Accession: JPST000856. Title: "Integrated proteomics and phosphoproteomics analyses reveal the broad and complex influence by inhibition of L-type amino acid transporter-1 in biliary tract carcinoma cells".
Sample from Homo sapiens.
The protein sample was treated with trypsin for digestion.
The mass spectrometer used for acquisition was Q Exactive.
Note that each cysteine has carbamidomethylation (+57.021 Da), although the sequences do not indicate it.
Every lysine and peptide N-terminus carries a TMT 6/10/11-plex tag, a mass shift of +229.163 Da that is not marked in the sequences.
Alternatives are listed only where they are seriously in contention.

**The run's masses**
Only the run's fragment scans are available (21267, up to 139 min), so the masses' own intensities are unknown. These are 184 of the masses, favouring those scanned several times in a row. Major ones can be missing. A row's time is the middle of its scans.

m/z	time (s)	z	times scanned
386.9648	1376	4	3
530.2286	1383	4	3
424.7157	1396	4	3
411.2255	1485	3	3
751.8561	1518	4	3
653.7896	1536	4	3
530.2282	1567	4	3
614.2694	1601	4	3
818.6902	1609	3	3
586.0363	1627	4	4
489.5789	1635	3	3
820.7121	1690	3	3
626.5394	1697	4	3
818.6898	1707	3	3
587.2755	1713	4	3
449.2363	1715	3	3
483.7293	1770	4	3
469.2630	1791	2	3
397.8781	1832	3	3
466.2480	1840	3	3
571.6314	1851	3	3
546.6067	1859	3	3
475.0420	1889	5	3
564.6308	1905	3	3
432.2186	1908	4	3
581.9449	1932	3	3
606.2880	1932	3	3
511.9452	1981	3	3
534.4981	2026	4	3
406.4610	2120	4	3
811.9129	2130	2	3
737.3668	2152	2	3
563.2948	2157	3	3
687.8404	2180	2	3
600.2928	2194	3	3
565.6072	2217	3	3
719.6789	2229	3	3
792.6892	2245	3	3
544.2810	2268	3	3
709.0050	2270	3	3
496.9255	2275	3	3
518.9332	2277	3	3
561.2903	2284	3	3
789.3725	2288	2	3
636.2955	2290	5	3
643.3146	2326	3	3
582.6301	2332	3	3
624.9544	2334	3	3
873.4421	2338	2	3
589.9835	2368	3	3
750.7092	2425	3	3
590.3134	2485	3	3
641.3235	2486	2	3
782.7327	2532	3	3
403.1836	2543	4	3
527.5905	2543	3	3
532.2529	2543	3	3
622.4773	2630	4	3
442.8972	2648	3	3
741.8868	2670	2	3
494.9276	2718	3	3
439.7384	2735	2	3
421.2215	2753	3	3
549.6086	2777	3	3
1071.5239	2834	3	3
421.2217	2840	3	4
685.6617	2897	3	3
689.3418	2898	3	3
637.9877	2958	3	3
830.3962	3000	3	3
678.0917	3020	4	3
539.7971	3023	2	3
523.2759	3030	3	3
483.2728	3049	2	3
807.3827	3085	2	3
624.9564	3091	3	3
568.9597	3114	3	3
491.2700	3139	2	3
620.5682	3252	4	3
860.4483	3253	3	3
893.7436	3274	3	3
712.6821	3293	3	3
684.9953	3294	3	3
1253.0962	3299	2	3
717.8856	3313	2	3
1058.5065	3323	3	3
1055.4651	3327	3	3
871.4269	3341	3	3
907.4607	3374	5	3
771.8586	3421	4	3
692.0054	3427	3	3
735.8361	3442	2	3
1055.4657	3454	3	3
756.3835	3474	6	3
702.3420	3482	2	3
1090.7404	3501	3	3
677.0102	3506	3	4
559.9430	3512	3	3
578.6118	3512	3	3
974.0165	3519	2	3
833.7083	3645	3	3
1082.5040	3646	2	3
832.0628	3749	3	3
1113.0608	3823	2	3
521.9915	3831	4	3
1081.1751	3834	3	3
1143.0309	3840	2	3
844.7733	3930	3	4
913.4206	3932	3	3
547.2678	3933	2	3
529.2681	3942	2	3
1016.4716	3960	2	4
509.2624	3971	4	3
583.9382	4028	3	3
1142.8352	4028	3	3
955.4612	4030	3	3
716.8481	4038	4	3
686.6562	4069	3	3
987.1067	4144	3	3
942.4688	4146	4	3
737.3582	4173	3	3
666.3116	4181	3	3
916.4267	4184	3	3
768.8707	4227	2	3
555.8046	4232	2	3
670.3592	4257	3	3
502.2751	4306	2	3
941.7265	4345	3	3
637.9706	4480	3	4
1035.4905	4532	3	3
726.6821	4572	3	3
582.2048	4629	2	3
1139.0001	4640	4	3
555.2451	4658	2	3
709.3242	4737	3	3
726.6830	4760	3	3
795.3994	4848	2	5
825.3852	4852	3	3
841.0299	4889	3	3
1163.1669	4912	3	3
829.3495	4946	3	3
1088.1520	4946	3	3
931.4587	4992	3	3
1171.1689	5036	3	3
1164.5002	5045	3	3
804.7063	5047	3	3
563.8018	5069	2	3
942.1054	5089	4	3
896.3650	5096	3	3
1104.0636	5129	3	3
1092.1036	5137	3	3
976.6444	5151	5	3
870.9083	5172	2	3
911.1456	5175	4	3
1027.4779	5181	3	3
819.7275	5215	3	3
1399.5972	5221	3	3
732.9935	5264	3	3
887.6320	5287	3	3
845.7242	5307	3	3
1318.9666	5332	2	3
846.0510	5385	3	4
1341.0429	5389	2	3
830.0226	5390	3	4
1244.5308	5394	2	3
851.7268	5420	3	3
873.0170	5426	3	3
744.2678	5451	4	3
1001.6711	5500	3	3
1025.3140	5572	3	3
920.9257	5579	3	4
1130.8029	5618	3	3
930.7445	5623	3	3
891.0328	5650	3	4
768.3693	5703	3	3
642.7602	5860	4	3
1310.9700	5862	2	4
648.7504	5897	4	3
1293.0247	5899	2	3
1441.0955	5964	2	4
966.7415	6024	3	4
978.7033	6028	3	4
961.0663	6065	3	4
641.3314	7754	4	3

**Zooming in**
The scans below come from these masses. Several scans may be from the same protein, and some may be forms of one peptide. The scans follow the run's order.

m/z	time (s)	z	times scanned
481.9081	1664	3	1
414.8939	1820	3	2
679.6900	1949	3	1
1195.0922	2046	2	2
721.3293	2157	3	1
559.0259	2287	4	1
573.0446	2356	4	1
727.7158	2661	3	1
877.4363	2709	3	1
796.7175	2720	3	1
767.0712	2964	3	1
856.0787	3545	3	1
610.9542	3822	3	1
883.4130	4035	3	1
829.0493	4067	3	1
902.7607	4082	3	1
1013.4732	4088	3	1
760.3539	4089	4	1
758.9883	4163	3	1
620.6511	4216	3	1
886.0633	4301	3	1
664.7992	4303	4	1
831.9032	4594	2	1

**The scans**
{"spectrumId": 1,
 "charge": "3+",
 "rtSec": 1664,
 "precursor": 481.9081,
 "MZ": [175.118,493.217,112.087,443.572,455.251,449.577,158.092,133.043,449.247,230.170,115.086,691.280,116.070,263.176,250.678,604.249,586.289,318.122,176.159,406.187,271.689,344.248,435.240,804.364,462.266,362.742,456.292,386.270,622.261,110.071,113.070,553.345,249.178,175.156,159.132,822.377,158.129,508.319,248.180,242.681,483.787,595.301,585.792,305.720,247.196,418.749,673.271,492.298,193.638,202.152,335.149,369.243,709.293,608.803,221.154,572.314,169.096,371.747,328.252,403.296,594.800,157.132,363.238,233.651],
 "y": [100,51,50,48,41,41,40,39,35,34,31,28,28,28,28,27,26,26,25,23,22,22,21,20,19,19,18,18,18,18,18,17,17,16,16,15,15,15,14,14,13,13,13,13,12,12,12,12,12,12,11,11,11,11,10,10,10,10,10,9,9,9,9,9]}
Candidate: RRLS(+79.97)ESACR
Estimated confidence: 95%
Protein: Son of sevenless homolog 1 (SOS1, Q07889)
Fragment assignments: immonium R-NH3 112.087, immonium C(cam) 133.043, y1-NH3 158.092, y1 175.118, b1^2 193.638, cleaved tag 230.170, b2-NH3^2 263.176, b2^2 271.689, y2-NH3 318.122, y2 335.149, b4-H3PO4^2 362.742, b1 386.270, y3 406.187, precursor-H3PO4^3 449.247, precursor-H3PO4^3 isotope 449.577, y4 493.217, y5-H2O 604.249, y5 622.261, y6-H3PO4 691.280, y7-H3PO4 804.364

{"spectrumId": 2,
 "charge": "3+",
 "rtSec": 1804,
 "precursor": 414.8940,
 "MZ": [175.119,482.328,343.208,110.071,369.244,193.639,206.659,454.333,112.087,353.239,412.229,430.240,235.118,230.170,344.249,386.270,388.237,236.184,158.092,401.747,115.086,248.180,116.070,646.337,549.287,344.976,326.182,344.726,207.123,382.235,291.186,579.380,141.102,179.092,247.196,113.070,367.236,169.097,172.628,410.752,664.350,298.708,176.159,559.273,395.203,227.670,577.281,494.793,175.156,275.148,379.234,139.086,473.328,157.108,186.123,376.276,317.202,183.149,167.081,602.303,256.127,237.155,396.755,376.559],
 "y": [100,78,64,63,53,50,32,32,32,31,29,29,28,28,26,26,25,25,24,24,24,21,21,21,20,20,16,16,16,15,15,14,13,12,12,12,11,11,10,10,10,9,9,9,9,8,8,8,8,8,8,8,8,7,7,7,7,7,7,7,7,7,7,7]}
Candidate: RIPHS(+79.97)PAR
Estimated confidence: 99%
Protein: Liprin-alpha-1 (PPFIA1, Q13136)
Fragment assignments: immonium H 110.071, immonium R-NH3 112.087, PA-CO internal 141.102, y1-H2O 157.108, y1-NH3 158.092, PA internal 169.097, y1 175.119, b1^2 193.639, PH-CO internal 207.123, cleaved tag 230.170, PH internal 235.118, y5-H3PO4^2 275.148, b3^2 298.708, y3-NH3 326.182, y3 343.208, b4^2 367.236, precursor-H3PO4^3 382.235, b1 386.270, b5-H3PO4^2 401.747, y4-H3PO4 412.229, b2-NH3 482.328, y5-H3PO4 549.287, b3-NH3 579.380, y6-H3PO4 646.337

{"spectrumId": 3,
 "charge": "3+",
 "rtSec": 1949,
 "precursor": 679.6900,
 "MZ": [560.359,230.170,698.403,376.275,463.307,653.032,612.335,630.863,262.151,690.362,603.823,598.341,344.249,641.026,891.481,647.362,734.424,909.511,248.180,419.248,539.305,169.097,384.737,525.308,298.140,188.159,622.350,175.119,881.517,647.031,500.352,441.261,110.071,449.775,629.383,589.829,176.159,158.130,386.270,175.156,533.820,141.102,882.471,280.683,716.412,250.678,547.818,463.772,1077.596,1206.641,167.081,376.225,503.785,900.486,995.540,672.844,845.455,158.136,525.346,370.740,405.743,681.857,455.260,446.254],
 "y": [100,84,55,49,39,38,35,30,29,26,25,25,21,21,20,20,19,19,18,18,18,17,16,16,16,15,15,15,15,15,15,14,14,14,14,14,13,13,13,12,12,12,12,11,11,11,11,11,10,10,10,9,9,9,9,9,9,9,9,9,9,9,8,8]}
Candidate: RRPESAPAESS(+79.97)PSK
Estimated confidence: 95%
Protein: Son of sevenless homolog 1 (SOS1, Q07889)
Fragment assignments: AP-CO internal 141.102, AP internal 169.097, cleaved tag 230.170, y3^2 280.683, PAE internal 298.140, b4-NH3^2 376.225, y1 376.275, b4^2 384.737, b1 386.270, b5-H2O^2 419.248, b6-NH3^2 455.260, y2 463.307, b6^2 463.772, b7-NH3^2 503.785, b2-NH3 525.346, b8-NH3^2 539.305, b8^2 547.818, y3 560.359, b9-NH3^2 603.823, b9^2 612.335, y4-H3PO4 629.383, precursor-H3PO4^3 647.031, precursor-H3PO4^3 isotope 647.362, b11-H3PO4^2 690.362, y5-H3PO4 716.412, y6-H3PO4 845.455, b6-NH3 909.511, b8-NH3 1077.596, b9-NH3 1206.641

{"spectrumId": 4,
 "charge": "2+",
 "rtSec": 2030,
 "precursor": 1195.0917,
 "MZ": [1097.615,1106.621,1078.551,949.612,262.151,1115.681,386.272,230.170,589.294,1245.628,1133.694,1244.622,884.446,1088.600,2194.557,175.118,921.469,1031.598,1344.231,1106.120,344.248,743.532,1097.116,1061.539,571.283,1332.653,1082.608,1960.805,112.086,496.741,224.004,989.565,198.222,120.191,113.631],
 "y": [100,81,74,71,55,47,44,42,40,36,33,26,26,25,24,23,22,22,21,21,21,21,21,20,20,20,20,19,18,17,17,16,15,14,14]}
Candidate: RKHS(+79.97)PS(+79.97)PPPPTPTESR
Estimated confidence: 95%
Protein: SWI/SNF complex subunit SMARCC1 (SMARCC1, Q92922)
Fragment assignments: immonium R-NH3 112.086, y1 175.118, cleaved tag 230.170, y2 262.151, b1 386.272, y5-H2O 571.283, y5 589.294, b2 743.532, y8 884.446, b4-H3PO4 949.612, y10 1078.551, y12-H3PO4 1244.622, y12-H3PO4 isotope 1245.628

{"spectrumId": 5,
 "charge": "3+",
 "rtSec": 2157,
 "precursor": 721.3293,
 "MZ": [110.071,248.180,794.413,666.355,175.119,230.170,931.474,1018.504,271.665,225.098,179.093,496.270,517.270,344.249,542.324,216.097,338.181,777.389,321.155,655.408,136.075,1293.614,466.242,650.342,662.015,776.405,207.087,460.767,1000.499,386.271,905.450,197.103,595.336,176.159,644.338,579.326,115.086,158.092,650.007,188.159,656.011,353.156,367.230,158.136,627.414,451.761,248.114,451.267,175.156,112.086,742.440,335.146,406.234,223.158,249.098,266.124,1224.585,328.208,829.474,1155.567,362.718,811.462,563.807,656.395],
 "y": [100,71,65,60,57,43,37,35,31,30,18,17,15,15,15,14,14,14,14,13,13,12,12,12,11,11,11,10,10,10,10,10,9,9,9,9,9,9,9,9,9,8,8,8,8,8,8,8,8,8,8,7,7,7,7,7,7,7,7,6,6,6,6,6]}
Candidate: RSS(+79.97)LSS(+79.97)HSHQSQIYR
Estimated confidence: 50%
Competing matches: RS(+79.97)SLSS(+79.97)HSHQSQIYR (confidence 40%)
Too few site-determining ions to place the modification firmly.
Protein: Protein transport protein Sec16A (SEC16A, O15027)
Fragment assignments, assuming the first: immonium H 110.071, immonium R-NH3 112.086, immonium Y 136.075, y1-NH3 158.092, y1 175.119, HS-CO internal 197.103, HS-H2O internal 207.087, QS internal 216.097, HS internal 225.098, cleaved tag 230.170, HQ internal 266.124, b3-H3PO4^2 271.665, y2-NH3 321.155, b4-H3PO4^2 328.208, SHQ-H2O internal 335.146, y2 338.181, SHQ internal 353.156, b1 386.271, y3 451.267, y7^2 466.242, b3-H3PO4 542.324, y4 579.326, b4-H3PO4 655.408, y5 666.355, b5-H3PO4 742.440, y6-H2O 776.405, y6-NH3 777.389, y6 794.413, y7 931.474, y8-H2O 1000.499, y8 1018.504, y9 1155.567, y10-H3PO4 1224.585

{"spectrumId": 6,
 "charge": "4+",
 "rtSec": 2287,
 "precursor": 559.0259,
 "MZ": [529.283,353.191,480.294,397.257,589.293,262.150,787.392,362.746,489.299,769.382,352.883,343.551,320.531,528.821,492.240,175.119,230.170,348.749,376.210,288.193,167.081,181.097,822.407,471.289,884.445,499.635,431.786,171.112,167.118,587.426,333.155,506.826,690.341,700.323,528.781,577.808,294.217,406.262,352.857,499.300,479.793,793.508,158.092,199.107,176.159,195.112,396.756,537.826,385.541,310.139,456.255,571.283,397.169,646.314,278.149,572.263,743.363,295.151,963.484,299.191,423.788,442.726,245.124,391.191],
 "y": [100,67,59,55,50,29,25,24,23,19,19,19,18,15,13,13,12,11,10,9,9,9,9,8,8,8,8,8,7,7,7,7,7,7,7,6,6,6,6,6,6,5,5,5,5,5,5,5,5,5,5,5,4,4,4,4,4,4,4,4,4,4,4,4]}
Compared with scan 4, this peptide measures about 156.09 Da lighter. The peaks in common include scan 4's y1, y2, y5 and y8. Moved by the same mass: scan 4's b2 to 587.426 (b1 here).
Candidate: KHS(+79.97)PS(+79.97)PPPPTPTESR
Estimated confidence: 99%
Protein: SWI/SNF complex subunit SMARCC1 (SMARCC1, Q92922)
Fragment assignments: y1-NH3 158.092, PP-CO internal 167.118, PT-CO internal 171.112, y1 175.119, PT-H2O internal 181.097, PP internal 195.112, PT internal 199.107, cleaved tag 230.170, y2-NH3 245.124, y2 262.150, b1^2 294.217, y5^2 295.151, b2^2 362.746, y3 391.191, b3-H3PO4^2 397.257, y8^2 442.726, y4 492.240, b5-H3PO4^2 529.283, y5-H2O 571.283, y5-NH3 572.263, b6-H3PO4^2 577.808, b1 587.426, y5 589.293, y6 690.341, y7-H2O 769.382, y7 787.392, b3-H3PO4 793.508, y8 884.445, y9-H2O 963.484

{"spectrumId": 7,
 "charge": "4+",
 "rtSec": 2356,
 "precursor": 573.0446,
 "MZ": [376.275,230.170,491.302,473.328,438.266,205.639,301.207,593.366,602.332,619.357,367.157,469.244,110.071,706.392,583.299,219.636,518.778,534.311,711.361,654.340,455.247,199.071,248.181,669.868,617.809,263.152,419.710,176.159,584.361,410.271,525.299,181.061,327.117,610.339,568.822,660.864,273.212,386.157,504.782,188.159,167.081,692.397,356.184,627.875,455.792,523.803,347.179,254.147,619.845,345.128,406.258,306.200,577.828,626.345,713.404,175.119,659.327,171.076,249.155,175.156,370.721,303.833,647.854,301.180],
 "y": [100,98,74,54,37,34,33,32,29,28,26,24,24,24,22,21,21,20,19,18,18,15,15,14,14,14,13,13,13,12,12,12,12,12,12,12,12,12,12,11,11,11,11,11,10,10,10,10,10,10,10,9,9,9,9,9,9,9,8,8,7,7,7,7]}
Candidate: AHSEGPES(+79.97)PKEEPK
Estimated confidence: 90%
Protein: FH2 domain-containing protein 1 (FHDC1, Q9C0D6)
Fragment assignments: immonium H 110.071, b2^2 219.636, cleaved tag 230.170, b3-H2O^2 254.147, b3^2 263.152, a1 273.212, b1 301.207, b5-H2O^2 347.179, b5^2 356.184, y1 376.275, a2 410.271, b2 438.266, y2 473.328, b3 525.299, y3-H2O 584.361, y6^2 593.366, a4 626.345, y7-H3PO4^2 627.875, b4 654.340, y8-H3PO4^2 692.397, b5 711.361, y4-H2O 713.404

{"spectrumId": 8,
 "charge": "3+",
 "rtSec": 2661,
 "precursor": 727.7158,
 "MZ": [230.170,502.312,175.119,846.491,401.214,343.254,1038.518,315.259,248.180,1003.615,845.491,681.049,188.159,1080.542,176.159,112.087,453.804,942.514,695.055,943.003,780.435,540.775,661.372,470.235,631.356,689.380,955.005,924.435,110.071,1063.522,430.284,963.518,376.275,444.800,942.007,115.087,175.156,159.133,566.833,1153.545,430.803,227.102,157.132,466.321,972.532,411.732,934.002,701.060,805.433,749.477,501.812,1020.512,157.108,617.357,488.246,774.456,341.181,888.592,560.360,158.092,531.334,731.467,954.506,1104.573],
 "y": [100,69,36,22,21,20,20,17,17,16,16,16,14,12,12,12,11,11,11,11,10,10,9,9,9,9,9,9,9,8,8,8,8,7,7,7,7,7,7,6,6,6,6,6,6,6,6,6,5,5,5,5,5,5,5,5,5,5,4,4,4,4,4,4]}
Candidate: ISTKNEEPVRS(+79.97)PER via the M+1 peak
Estimated confidence: 70%
Protein: SWI/SNF complex subunit SMARCC1 (SMARCC1, Q92922), if the peptide is right
Fragment assignments: immonium R-NH3 112.087, y1-H2O 157.108, y1-NH3 158.092, y1 175.119, cleaved tag 230.170, a1 315.259, b1 343.254, y3 401.214, y7-H3PO4^2 411.732, b2 430.284, b4^2 444.800, y4-H3PO4 470.235, b3 531.334, y9-H3PO4^2 540.775, b4 888.592, y9-H3PO4 1080.542

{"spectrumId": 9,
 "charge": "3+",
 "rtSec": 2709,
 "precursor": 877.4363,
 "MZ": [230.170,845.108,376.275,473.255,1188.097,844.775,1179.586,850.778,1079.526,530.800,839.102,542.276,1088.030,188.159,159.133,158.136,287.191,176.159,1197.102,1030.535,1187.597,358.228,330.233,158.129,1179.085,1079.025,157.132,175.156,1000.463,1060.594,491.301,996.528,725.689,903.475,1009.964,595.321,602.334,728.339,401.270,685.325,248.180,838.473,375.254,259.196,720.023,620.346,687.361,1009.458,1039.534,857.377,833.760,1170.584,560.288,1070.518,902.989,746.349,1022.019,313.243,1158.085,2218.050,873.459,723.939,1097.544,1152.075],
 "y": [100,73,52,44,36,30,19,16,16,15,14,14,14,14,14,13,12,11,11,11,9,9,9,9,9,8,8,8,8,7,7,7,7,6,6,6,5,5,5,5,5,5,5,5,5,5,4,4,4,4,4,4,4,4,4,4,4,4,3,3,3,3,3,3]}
Candidate: GADS(+79.97)GEEKEEGINREDK
Estimated confidence: 99%
Protein: Protein PBDC1 (PBDC1, Q9BVG4)
Fragment assignments: cleaved tag 230.170, a1 259.196, b1 287.191, a2 330.233, b2 358.228, y1 376.275, b3 473.255, y2 491.301, y7^2 530.800, b4-H3PO4 542.276, y8^2 595.321, y3-H2O 602.334, y3 620.346, y14^3 720.023, b6-H3PO4 728.339, y10^2 838.473, precursor-H3PO4^3 844.775, precursor-H3PO4^3 isotope 845.108, b7-H3PO4 857.377, y5-NH3 873.459, y11^2 902.989, y14-H3PO4^2 1030.535, y7 1060.594, b16-H3PO4^2 1079.025, y14^2 1079.526

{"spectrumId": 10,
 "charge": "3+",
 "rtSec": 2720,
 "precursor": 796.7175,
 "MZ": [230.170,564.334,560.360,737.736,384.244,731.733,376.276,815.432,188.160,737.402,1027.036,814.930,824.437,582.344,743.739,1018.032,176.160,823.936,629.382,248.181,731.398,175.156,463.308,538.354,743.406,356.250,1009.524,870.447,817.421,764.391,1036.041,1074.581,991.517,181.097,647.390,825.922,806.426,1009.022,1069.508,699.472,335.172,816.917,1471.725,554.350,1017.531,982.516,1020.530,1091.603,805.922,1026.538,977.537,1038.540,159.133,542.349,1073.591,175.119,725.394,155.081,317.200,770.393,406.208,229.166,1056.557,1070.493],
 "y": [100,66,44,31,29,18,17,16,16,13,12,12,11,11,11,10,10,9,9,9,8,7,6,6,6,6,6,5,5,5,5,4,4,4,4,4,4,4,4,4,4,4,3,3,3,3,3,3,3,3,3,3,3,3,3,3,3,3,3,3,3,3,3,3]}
Candidate: PGPT(+79.97)PS(+79.97)GTNVGSSGRSPSK
Estimated confidence: 20%
Competing matches: PGPT(+79.97)PSGTNVGSSGRS(+79.97)PSK (confidence 15%); PGPT(+79.97)PSGTNVGSS(+79.97)GRSPSK (confidence 10%); PGPT(+79.97)PSGT(+79.97)NVGSSGRSPSK (confidence 10%)
Too few site-determining ions to place the modification firmly.
Protein: Protein transport protein Sec61 subunit beta (SEC61B, P60468), if the peptide is right
Fragment assignments, assuming the first: cleaved tag 230.170, a2 356.250, y1 376.276, b2 384.244, y2 463.308, y3-H2O 542.349, y3 560.360, b4-H3PO4 564.334, y4-H2O 629.382, y4 647.390, y15-H3PO4^2 814.930, y15-H3PO4^2 isotope 815.432, y9-H2O 1073.591, y9-NH3 1074.581, y9 1091.603

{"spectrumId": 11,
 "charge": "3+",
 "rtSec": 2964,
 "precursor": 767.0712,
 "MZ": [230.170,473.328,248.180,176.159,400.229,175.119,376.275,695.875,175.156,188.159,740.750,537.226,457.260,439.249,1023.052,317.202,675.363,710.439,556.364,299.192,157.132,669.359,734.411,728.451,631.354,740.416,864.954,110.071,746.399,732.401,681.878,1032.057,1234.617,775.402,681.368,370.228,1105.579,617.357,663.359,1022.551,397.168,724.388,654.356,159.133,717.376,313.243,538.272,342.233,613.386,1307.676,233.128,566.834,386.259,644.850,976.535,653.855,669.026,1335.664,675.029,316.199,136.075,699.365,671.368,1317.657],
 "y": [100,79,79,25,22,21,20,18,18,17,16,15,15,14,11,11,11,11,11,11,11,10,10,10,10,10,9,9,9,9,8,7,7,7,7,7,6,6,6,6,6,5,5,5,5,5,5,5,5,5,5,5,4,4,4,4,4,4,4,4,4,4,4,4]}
Candidate: no reliable match

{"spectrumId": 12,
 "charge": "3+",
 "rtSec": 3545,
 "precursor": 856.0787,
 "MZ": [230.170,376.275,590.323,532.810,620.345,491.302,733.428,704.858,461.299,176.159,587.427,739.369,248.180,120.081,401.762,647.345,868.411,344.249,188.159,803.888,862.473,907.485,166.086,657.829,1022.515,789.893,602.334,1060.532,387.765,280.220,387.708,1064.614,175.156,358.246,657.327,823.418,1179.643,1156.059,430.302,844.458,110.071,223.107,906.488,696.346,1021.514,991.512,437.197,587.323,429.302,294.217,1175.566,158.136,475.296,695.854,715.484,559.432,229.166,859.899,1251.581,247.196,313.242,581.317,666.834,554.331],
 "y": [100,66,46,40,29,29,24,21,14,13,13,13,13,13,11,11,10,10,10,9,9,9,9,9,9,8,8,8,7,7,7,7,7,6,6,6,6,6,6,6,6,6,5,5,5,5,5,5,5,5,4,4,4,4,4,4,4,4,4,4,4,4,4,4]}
Candidate: KQSFDDNDS(+79.97)EELEDK
Estimated confidence: 99%
Protein: Eukaryotic translation initiation factor 5B (EIF5B, O60841)
Fragment assignments: immonium F 120.081, cleaved tag 230.170, b1^2 294.217, b2^2 358.246, y1 376.275, b3^2 401.762, b4^2 475.296, y2 491.302, b5^2 532.810, a1 559.432, b6-H2O^2 581.317, b1 587.427, b6^2 590.323, y3-H2O 602.334, y3 620.345, b7^2 647.345, b8-H2O^2 695.854, b8-NH3^2 696.346, b8^2 704.858, b2 715.484, y4 733.428, b9-H3PO4^2 739.369, b10-H3PO4^2 803.888, precursor-H3PO4^3 823.418, y5-H2O 844.458, y5 862.473, b11-H3PO4^2 868.411, y6 991.512, y7-H3PO4 1060.532, b5 1064.614, y8-H3PO4 1175.566, b6 1179.643

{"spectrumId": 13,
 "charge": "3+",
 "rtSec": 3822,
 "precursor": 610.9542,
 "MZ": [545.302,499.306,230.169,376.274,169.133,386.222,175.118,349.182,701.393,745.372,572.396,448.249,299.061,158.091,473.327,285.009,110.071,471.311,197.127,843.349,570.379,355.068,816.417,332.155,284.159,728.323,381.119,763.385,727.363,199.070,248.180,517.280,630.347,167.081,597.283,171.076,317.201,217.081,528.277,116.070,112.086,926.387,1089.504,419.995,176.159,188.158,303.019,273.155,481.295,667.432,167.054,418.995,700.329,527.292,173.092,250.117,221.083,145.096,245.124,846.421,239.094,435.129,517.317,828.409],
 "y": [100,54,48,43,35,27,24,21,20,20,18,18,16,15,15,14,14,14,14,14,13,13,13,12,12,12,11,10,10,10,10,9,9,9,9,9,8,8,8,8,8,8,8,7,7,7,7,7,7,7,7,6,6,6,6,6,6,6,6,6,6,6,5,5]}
Candidate: SS(+79.97)LMDTADGVPVSSR
Estimated confidence: 98%
Protein: Disco-interacting protein 2 homolog B (DIP2B, Q9P265)
Fragment assignments: immonium R-NH3 112.086, TA-CO internal 145.096, y1-NH3 158.091, VP-CO internal 169.133, TA internal 173.092, y1 175.118, VP internal 197.127, DT-H2O internal 199.070, DT internal 217.081, cleaved tag 230.169, y2-NH3 245.124, y5^2 273.155, PVS internal 284.159, b1 317.201, y3-NH3 332.155, y3 349.182, b2-H3PO4 386.222, y4 448.249, b3-H3PO4 499.306, y5-H2O 527.292, y5-NH3 528.277, y5 545.302, b3 597.283, b4-H3PO4 630.347, a4 700.329, y7 701.393, b4 728.323, b5-H3PO4 745.372, y8 816.417, b5 843.349, b6-H3PO4 846.421, b6-H2O 926.387, b9-H3PO4 1089.504

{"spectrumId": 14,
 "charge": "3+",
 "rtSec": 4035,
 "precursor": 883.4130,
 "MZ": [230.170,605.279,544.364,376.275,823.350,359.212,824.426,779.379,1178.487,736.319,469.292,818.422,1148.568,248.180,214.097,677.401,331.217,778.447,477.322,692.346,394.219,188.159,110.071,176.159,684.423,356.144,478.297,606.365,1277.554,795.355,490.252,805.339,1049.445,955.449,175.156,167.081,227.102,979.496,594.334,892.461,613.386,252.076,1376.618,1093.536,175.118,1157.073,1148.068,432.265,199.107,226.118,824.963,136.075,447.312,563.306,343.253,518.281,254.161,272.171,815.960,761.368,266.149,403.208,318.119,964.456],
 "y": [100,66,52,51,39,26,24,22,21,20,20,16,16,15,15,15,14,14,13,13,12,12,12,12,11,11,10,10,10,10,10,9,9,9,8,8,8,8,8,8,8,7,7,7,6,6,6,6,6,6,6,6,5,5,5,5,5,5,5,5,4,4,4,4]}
Candidate: TTMESISNTS(+79.97)TQS(+79.97)LTAETK
Estimated confidence: 20%
Competing matches: TTMESISNTS(+79.97)T(+79.97)QSLTAETK (confidence 20%); TTMESISNTST(+79.97)QS(+79.97)LTAETK (confidence 15%); TTMESISNT(+79.97)STQS(+79.97)LTAETK (confidence 15%)
Too few site-determining ions to place the modification firmly.
Protein: TATA element modulatory factor (TMF1, P82094), if the peptide is right
Fragment assignments, assuming the first: cleaved tag 230.170, b1 331.217, y1 376.275, b2 432.265, y2 477.322, b3 563.306, y3 606.365, y4 677.401, b4 692.346, b5-H2O 761.368, y5 778.447, b5 779.379, b6 892.461, b7 979.496, b8 1093.536

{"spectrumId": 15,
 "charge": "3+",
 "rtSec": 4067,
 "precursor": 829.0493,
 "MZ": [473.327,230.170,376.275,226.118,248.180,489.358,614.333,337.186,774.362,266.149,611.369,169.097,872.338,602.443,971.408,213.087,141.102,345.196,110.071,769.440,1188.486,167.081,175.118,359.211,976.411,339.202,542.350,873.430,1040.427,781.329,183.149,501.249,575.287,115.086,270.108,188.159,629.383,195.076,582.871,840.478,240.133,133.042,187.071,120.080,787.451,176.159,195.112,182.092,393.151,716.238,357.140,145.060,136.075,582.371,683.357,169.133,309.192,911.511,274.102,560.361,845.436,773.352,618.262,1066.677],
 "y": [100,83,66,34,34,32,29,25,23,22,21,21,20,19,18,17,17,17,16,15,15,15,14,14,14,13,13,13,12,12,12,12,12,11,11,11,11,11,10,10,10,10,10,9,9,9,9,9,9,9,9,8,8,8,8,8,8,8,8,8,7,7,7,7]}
Candidate: DSS(+79.97)LCVSGETLAAGTSS(+79.97)PK
Estimated confidence: 30%
Competing matches: DSS(+79.97)LCVSGETLAAGTS(+79.97)SPK (confidence 30%); DS(+79.97)SLCVSGETLAAGTSS(+79.97)PK (confidence 10%); DS(+79.97)SLCVSGETLAAGTS(+79.97)SPK (confidence 10%)
Too few site-determining ions to place the modification firmly.
Protein: TATA element modulatory factor (TMF1, P82094), if the peptide is right
Fragment assignments, assuming the first: immonium C(cam) 133.042, cleaved tag 230.170, SGE internal 274.102, b1 345.196, y1 376.275, y2 473.327, b3-H3PO4 501.249, y3-H3PO4 542.350, b4-H3PO4 614.333, y4-H3PO4 629.383, b5-H3PO4 774.362, y6-H3PO4 787.451, b5 872.338, b6-H3PO4 873.430, b6 971.408, b7-H2O 1040.427

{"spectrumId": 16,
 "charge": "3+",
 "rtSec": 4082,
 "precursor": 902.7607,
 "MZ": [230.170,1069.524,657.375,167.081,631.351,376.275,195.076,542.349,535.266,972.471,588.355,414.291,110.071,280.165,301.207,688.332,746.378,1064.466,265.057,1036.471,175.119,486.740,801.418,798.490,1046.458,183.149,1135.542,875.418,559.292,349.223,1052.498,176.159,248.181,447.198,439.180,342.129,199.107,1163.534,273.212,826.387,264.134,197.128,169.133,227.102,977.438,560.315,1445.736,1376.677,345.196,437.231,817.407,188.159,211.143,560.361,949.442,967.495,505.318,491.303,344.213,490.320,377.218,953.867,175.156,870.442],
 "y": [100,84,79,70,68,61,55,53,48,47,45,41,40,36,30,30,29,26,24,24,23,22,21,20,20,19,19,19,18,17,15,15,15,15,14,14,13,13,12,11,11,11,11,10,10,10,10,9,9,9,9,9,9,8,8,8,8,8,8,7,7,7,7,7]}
Candidate: ALQN(+0.98)CCS(+79.97)VPSPLPPEDAGTGGLR
Estimated confidence: 90%
Protein: Phostensin (PPP1R18, Q6NYC8)
Fragment assignments: VP-CO internal 169.133, y1 175.119, PL-CO internal 183.149, VP internal 197.128, PE-CO internal 199.107, PL internal 211.143, PE internal 227.102, cleaved tag 230.170, a1 273.212, b1 301.207, PED internal 342.129, b2 414.291, PPED internal 439.180, y10^2 486.740, y11^2 535.266, b3 542.349, y6 560.315, y7 631.351, b4 657.375, y8 746.378, b5 817.407, y9 875.418, a6 949.442, y10 972.471, b6 977.438, b7-H3PO4 1046.458, y11-NH3 1052.498, y11 1069.524, y15-H2O 1445.736

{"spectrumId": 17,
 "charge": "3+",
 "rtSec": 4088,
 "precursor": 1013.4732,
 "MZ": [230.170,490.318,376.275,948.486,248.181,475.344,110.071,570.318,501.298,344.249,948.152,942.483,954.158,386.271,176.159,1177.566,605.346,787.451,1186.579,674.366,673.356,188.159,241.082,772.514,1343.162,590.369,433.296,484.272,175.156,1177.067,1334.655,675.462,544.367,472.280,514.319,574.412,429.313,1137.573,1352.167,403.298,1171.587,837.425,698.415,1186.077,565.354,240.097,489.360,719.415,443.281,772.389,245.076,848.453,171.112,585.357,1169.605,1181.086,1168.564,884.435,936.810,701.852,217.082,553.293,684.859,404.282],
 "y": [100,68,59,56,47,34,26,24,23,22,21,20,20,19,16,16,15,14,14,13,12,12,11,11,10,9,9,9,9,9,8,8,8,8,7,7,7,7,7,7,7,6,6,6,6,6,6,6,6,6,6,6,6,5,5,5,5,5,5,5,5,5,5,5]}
Candidate: RDS(+79.97)GVGSGLEAQESWERLS(+79.97)DGGK
Estimated confidence: 60%
Competing matches: RDSGVGS(+79.97)GLEAQESWERLS(+79.97)DGGK (confidence 30%)
Too few site-determining ions to place the modification firmly.
Protein: Sterol regulatory element-binding protein cleavage-activating protein (SCAP, Q12770)
Fragment assignments, assuming the first: cleaved tag 230.170, y1 376.275, b1 386.271, y2 433.296, y7-H3PO4^2 472.280, b2-NH3 484.272, y3 490.318, b2 501.298, b3-H3PO4 570.318, y4 605.346, y10-H3PO4^2 673.356, y5-H3PO4 674.366, b12-H3PO4^2 684.859, y6-H3PO4 787.451, y13-H3PO4^2 837.425, b10-H3PO4 1169.605

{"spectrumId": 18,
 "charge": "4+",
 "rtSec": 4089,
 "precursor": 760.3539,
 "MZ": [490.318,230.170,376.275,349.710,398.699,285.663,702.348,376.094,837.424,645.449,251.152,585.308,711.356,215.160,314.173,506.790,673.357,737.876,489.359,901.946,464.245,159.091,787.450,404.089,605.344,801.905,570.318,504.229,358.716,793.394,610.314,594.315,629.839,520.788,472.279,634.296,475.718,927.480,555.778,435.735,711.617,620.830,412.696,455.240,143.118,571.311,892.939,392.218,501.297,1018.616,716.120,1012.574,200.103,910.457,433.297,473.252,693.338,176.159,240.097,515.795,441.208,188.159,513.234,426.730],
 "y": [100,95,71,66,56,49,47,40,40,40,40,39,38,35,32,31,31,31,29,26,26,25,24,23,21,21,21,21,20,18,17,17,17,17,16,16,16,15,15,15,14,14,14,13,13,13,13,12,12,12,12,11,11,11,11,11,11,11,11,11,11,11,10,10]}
Candidate: RDS(+79.97)GVGSGLEAQESWERLS(+79.97)DGGK
Estimated confidence: 98%
Protein: Sterol regulatory element-binding protein cleavage-activating protein (SCAP, Q12770)
Fragment assignments: immonium W 159.091, AQ internal 200.103, cleaved tag 230.170, b2^2 251.152, b3-H3PO4^2 285.663, b4-H3PO4^2 314.173, y1 376.275, b6-H3PO4^2 392.218, b5^2 412.696, y2 433.297, b7-H3PO4^2 435.735, b6^2 441.208, b8-H3PO4^2 464.245, y7-H3PO4^2 472.279, b7-H2O^2 475.718, y3 490.318, b2 501.297, b8-H2O^2 504.229, b8^2 513.234, b9-H3PO4^2 520.788, b3-H3PO4 570.318, b10-H3PO4^2 585.308, y4 605.344, b11-H3PO4^2 620.830, y9-H3PO4^2 629.839, b10^2 634.296, y10-H3PO4^2 673.357, y11-H3PO4^2 737.876, y6-H3PO4 787.450, y12-H3PO4^2 801.905, y13-H3PO4^2 837.424, y14-H3PO4^2 901.946, b8-H3PO4 927.480

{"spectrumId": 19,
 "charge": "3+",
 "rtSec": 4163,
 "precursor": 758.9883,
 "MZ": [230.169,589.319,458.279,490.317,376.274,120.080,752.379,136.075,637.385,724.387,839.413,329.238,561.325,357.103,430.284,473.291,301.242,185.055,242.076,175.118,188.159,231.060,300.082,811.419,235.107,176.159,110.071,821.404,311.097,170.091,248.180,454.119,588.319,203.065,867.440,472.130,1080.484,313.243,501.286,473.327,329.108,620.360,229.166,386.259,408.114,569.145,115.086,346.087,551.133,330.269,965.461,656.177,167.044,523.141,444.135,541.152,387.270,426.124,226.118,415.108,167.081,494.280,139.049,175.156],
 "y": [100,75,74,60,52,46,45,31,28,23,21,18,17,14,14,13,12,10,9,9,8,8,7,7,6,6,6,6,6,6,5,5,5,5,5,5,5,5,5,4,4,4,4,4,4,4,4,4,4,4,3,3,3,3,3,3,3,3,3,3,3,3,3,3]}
Candidate: VEMYSGS(+79.97)DDDDDFNK
Estimated confidence: 98%
Protein: Eukaryotic translation initiation factor 5B (EIF5B, O60841)
Fragment assignments: immonium F 120.080, immonium Y 136.075, DD-CO internal 203.065, cleaved tag 230.169, DD internal 231.060, a1 301.242, b1 329.238, DDD internal 346.087, y1 376.274, a2 430.284, b2 458.279, y2-NH3 473.291, y2 490.317, a3 561.325, b3 589.319, y3-NH3 620.360, y3 637.385, a4 724.387, b4 752.379, a5 811.419, b5-H2O 821.404, b5 839.413, y5 867.440, b7-H3PO4 965.461, b8-H3PO4 1080.484

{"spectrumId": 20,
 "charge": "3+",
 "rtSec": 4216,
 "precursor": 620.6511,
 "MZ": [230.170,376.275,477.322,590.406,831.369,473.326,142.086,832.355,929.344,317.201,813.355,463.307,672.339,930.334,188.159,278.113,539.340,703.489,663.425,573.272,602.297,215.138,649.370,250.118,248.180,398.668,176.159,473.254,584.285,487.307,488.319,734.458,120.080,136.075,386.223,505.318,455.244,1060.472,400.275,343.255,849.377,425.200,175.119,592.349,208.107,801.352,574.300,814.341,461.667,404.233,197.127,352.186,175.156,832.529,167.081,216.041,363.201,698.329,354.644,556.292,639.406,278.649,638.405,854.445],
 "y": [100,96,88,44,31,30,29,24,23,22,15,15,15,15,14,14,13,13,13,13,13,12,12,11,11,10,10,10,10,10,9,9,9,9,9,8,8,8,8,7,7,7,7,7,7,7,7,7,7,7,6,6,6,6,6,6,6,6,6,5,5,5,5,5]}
Candidate: SSS(+79.97)ENDVELLTK
Estimated confidence: 90%
Competing matches: SS(+79.97)SENDVELLTK (confidence 5%)
Too few site-determining ions to place the modification firmly.
Protein: FH2 domain-containing protein 1 (FHDC1, Q9C0D6)
Fragment assignments, assuming the first: cleaved tag 230.170, b1 317.201, y1 376.275, b2-H2O 386.223, b2 404.233, b3-H3PO4 473.254, y2 477.322, y3 590.406, b4-H3PO4 602.297, y4 703.489, b6-H3PO4 831.369, y5 832.529, b6 929.344

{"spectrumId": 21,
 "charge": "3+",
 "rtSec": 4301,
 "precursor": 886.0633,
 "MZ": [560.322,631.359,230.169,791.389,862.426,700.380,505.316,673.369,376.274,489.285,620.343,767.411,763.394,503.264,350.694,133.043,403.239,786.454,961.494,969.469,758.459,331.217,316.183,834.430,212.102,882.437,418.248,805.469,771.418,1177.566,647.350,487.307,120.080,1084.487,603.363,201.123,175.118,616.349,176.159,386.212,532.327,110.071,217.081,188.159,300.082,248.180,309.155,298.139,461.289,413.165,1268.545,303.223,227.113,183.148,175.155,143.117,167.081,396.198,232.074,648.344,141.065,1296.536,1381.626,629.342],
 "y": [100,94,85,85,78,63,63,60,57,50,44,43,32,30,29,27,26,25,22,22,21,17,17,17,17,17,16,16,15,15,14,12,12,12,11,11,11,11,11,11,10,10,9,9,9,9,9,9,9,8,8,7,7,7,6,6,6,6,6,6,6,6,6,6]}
Candidate: TSAAACAVTDLS(+79.97)DDSDFDEK
Estimated confidence: 98%
Protein: Something about silencing protein 10 (UTP3, Q9NQZ2)
Fragment assignments: immonium F 120.080, immonium C(cam) 133.043, VT internal 201.123, TD internal 217.081, cleaved tag 230.169, AC internal 232.074, a1 303.223, b1 331.217, y1 376.274, b2 418.248, a3 461.289, y2-H2O 487.307, b3 489.285, y2 505.316, a4 532.327, b4 560.322, a5 603.363, y3 620.343, b5 631.359, a6 763.394, y4 767.411, b6 791.389, a7 834.430, b7 862.426, y5 882.437, b8 961.494, y6 969.469, y7 1084.487, b10 1177.566, y9-H3PO4 1268.545, y10-H3PO4 1381.626

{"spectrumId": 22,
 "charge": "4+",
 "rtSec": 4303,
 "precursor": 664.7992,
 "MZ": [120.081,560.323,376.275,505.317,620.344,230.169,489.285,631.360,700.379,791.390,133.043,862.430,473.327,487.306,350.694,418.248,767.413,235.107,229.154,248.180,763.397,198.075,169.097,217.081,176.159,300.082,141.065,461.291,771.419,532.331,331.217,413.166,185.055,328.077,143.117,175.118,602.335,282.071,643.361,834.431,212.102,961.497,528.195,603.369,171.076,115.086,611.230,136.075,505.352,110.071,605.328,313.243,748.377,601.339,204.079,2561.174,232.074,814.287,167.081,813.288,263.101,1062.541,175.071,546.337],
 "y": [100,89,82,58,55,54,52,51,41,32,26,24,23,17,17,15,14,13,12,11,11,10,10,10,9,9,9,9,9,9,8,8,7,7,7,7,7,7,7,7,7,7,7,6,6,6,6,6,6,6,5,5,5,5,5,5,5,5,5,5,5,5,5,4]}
The same neutral mass as scan 21, in a different charge state and at about the same time. The peaks in common include that scan's b5, b6, b7, b8, y1, y2, y3 and y4.
Candidate: TSAAACAVTDLS(+79.97)DDSDFDEK
Estimated confidence: 55%
Competing matches: TSAAACAVTDLSDDS(+79.97)DFDEK (confidence 40%)
Too few site-determining ions to place the modification firmly.
Protein: Something about silencing protein 10 (UTP3, Q9NQZ2)
Fragment assignments, assuming the first: immonium F 120.081, immonium C(cam) 133.043, AC-CO internal 204.079, TD internal 217.081, cleaved tag 230.169, AC internal 232.074, DF-CO internal 235.107, DF internal 263.101, b1 331.217, y1 376.275, b2 418.248, a3 461.291, y2-H2O 487.306, b3 489.285, y2 505.317, a4 532.331, b4 560.323, y3-H2O 602.335, a5 603.369, y3 620.344, b5 631.360, a6 763.397, y4 767.413, b6 791.390, a7 834.431, b7 862.430, b8 961.497, b9 1062.541

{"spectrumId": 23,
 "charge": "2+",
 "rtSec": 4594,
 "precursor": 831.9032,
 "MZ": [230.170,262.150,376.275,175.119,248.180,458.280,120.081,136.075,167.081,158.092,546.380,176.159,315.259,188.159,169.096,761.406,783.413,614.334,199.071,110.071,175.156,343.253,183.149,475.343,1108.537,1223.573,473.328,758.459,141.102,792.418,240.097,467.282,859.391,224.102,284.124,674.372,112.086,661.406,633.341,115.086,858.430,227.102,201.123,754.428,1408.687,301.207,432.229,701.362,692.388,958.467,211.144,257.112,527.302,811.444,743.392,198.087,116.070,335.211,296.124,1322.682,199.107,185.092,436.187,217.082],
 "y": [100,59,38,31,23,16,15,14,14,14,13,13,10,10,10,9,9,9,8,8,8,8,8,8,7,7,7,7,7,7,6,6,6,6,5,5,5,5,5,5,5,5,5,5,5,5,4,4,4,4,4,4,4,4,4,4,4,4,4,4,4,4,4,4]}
Candidate: IDS(+79.97)FSVQSLDSR
Estimated confidence: 75%
Competing matches: IDSFS(+79.97)VQSLDSR (confidence 20%)
Too few site-determining ions to place the modification firmly.
Protein: TATA element modulatory factor (TMF1, P82094)
Fragment assignments, assuming the first: immonium R-NH3 112.086, immonium F 120.081, y1-NH3 158.092, y1 175.119, cleaved tag 230.170, y2 262.150, a1 315.259, b1 343.253, b2 458.280, b3-H3PO4 527.302, b4-H3PO4 674.372, b5-H3PO4 761.406

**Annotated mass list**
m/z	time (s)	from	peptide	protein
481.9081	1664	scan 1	RRLS(+79.97)ESACR	SOS1
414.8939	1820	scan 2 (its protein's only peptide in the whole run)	RIPHS(+79.97)PAR	PPFIA1 (rests on one peptide)
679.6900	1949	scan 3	RRPESAPAESS(+79.97)PSK	SOS1
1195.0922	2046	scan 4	RKHS(+79.97)PS(+79.97)PPPPTPTESR	SMARCC1
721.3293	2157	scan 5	RSS(+79.97)LSS(+79.97)HSHQSQIYR (site uncertain)	SEC16A
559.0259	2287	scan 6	KHS(+79.97)PS(+79.97)PPPPTPTESR	SMARCC1
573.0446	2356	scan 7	AHSEGPES(+79.97)PKEEPK	FHDC1
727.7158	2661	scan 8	ISTKNEEPVRS(+79.97)PER via the M+1 peak (uncertain)	SMARCC1, if the peptide is right
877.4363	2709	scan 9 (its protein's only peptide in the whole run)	GADS(+79.97)GEEKEEGINREDK	PBDC1 (rests on one peptide)
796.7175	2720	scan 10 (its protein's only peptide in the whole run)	PGPT(+79.97)PS(+79.97)GTNVGSSGRSPSK (only a guess)	SEC61B, if the peptide is right (rests on one peptide)
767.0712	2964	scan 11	no label	-
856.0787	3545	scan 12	KQSFDDNDS(+79.97)EELEDK	EIF5B
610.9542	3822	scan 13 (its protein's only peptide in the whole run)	SS(+79.97)LMDTADGVPVSSR	DIP2B (rests on one peptide)
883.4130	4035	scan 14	TTMESISNTS(+79.97)TQS(+79.97)LTAETK (only a guess)	TMF1, if the peptide is right
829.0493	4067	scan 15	DSS(+79.97)LCVSGETLAAGTSS(+79.97)PK (only a guess)	TMF1, if the peptide is right
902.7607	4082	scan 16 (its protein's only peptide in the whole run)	ALQN(+0.98)CCS(+79.97)VPSPLPPEDAGTGGLR	PPP1R18 (rests on one peptide)
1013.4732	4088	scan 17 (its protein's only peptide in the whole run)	RDS(+79.97)GVGSGLEAQESWERLS(+79.97)DGGK (site uncertain)	SCAP (rests on one peptide)
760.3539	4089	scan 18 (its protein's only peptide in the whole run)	RDS(+79.97)GVGSGLEAQESWERLS(+79.97)DGGK	SCAP (rests on one peptide)
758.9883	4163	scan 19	VEMYSGS(+79.97)DDDDDFNK	EIF5B
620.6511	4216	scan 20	SSS(+79.97)ENDVELLTK (site uncertain)	FHDC1
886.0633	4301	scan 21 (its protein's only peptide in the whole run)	TSAAACAVTDLS(+79.97)DDSDFDEK	UTP3 (rests on one peptide)
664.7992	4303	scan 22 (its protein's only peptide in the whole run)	TSAAACAVTDLS(+79.97)DDSDFDEK (site uncertain)	UTP3 (rests on one peptide)
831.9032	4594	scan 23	IDS(+79.97)FSVQSLDSR (site uncertain)	TMF1

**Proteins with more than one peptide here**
- Scans 1 and 3: 2 peptides of Son of sevenless homolog 1 (SOS1, Q07889). These scans cover residues 398-406 and 1157-1170 of its 1333 residues.
- Scans 4 and 6: 2 peptides of SWI/SNF complex subunit SMARCC1 (SMARCC1, Q92922). These scans cover residues 325-340 of its 1105 residues. Scan 8 may belong here too.
- Scans 7 and 20: 2 peptides of FH2 domain-containing protein 1 (FHDC1, Q9C0D6). These scans cover residues 498-509 and 1005-1018 of its 1143 residues.
- Scans 12 and 19: 2 peptides of Eukaryotic translation initiation factor 5B (EIF5B, O60841). These scans cover residues 105-119 and 131-145 of its 1220 residues.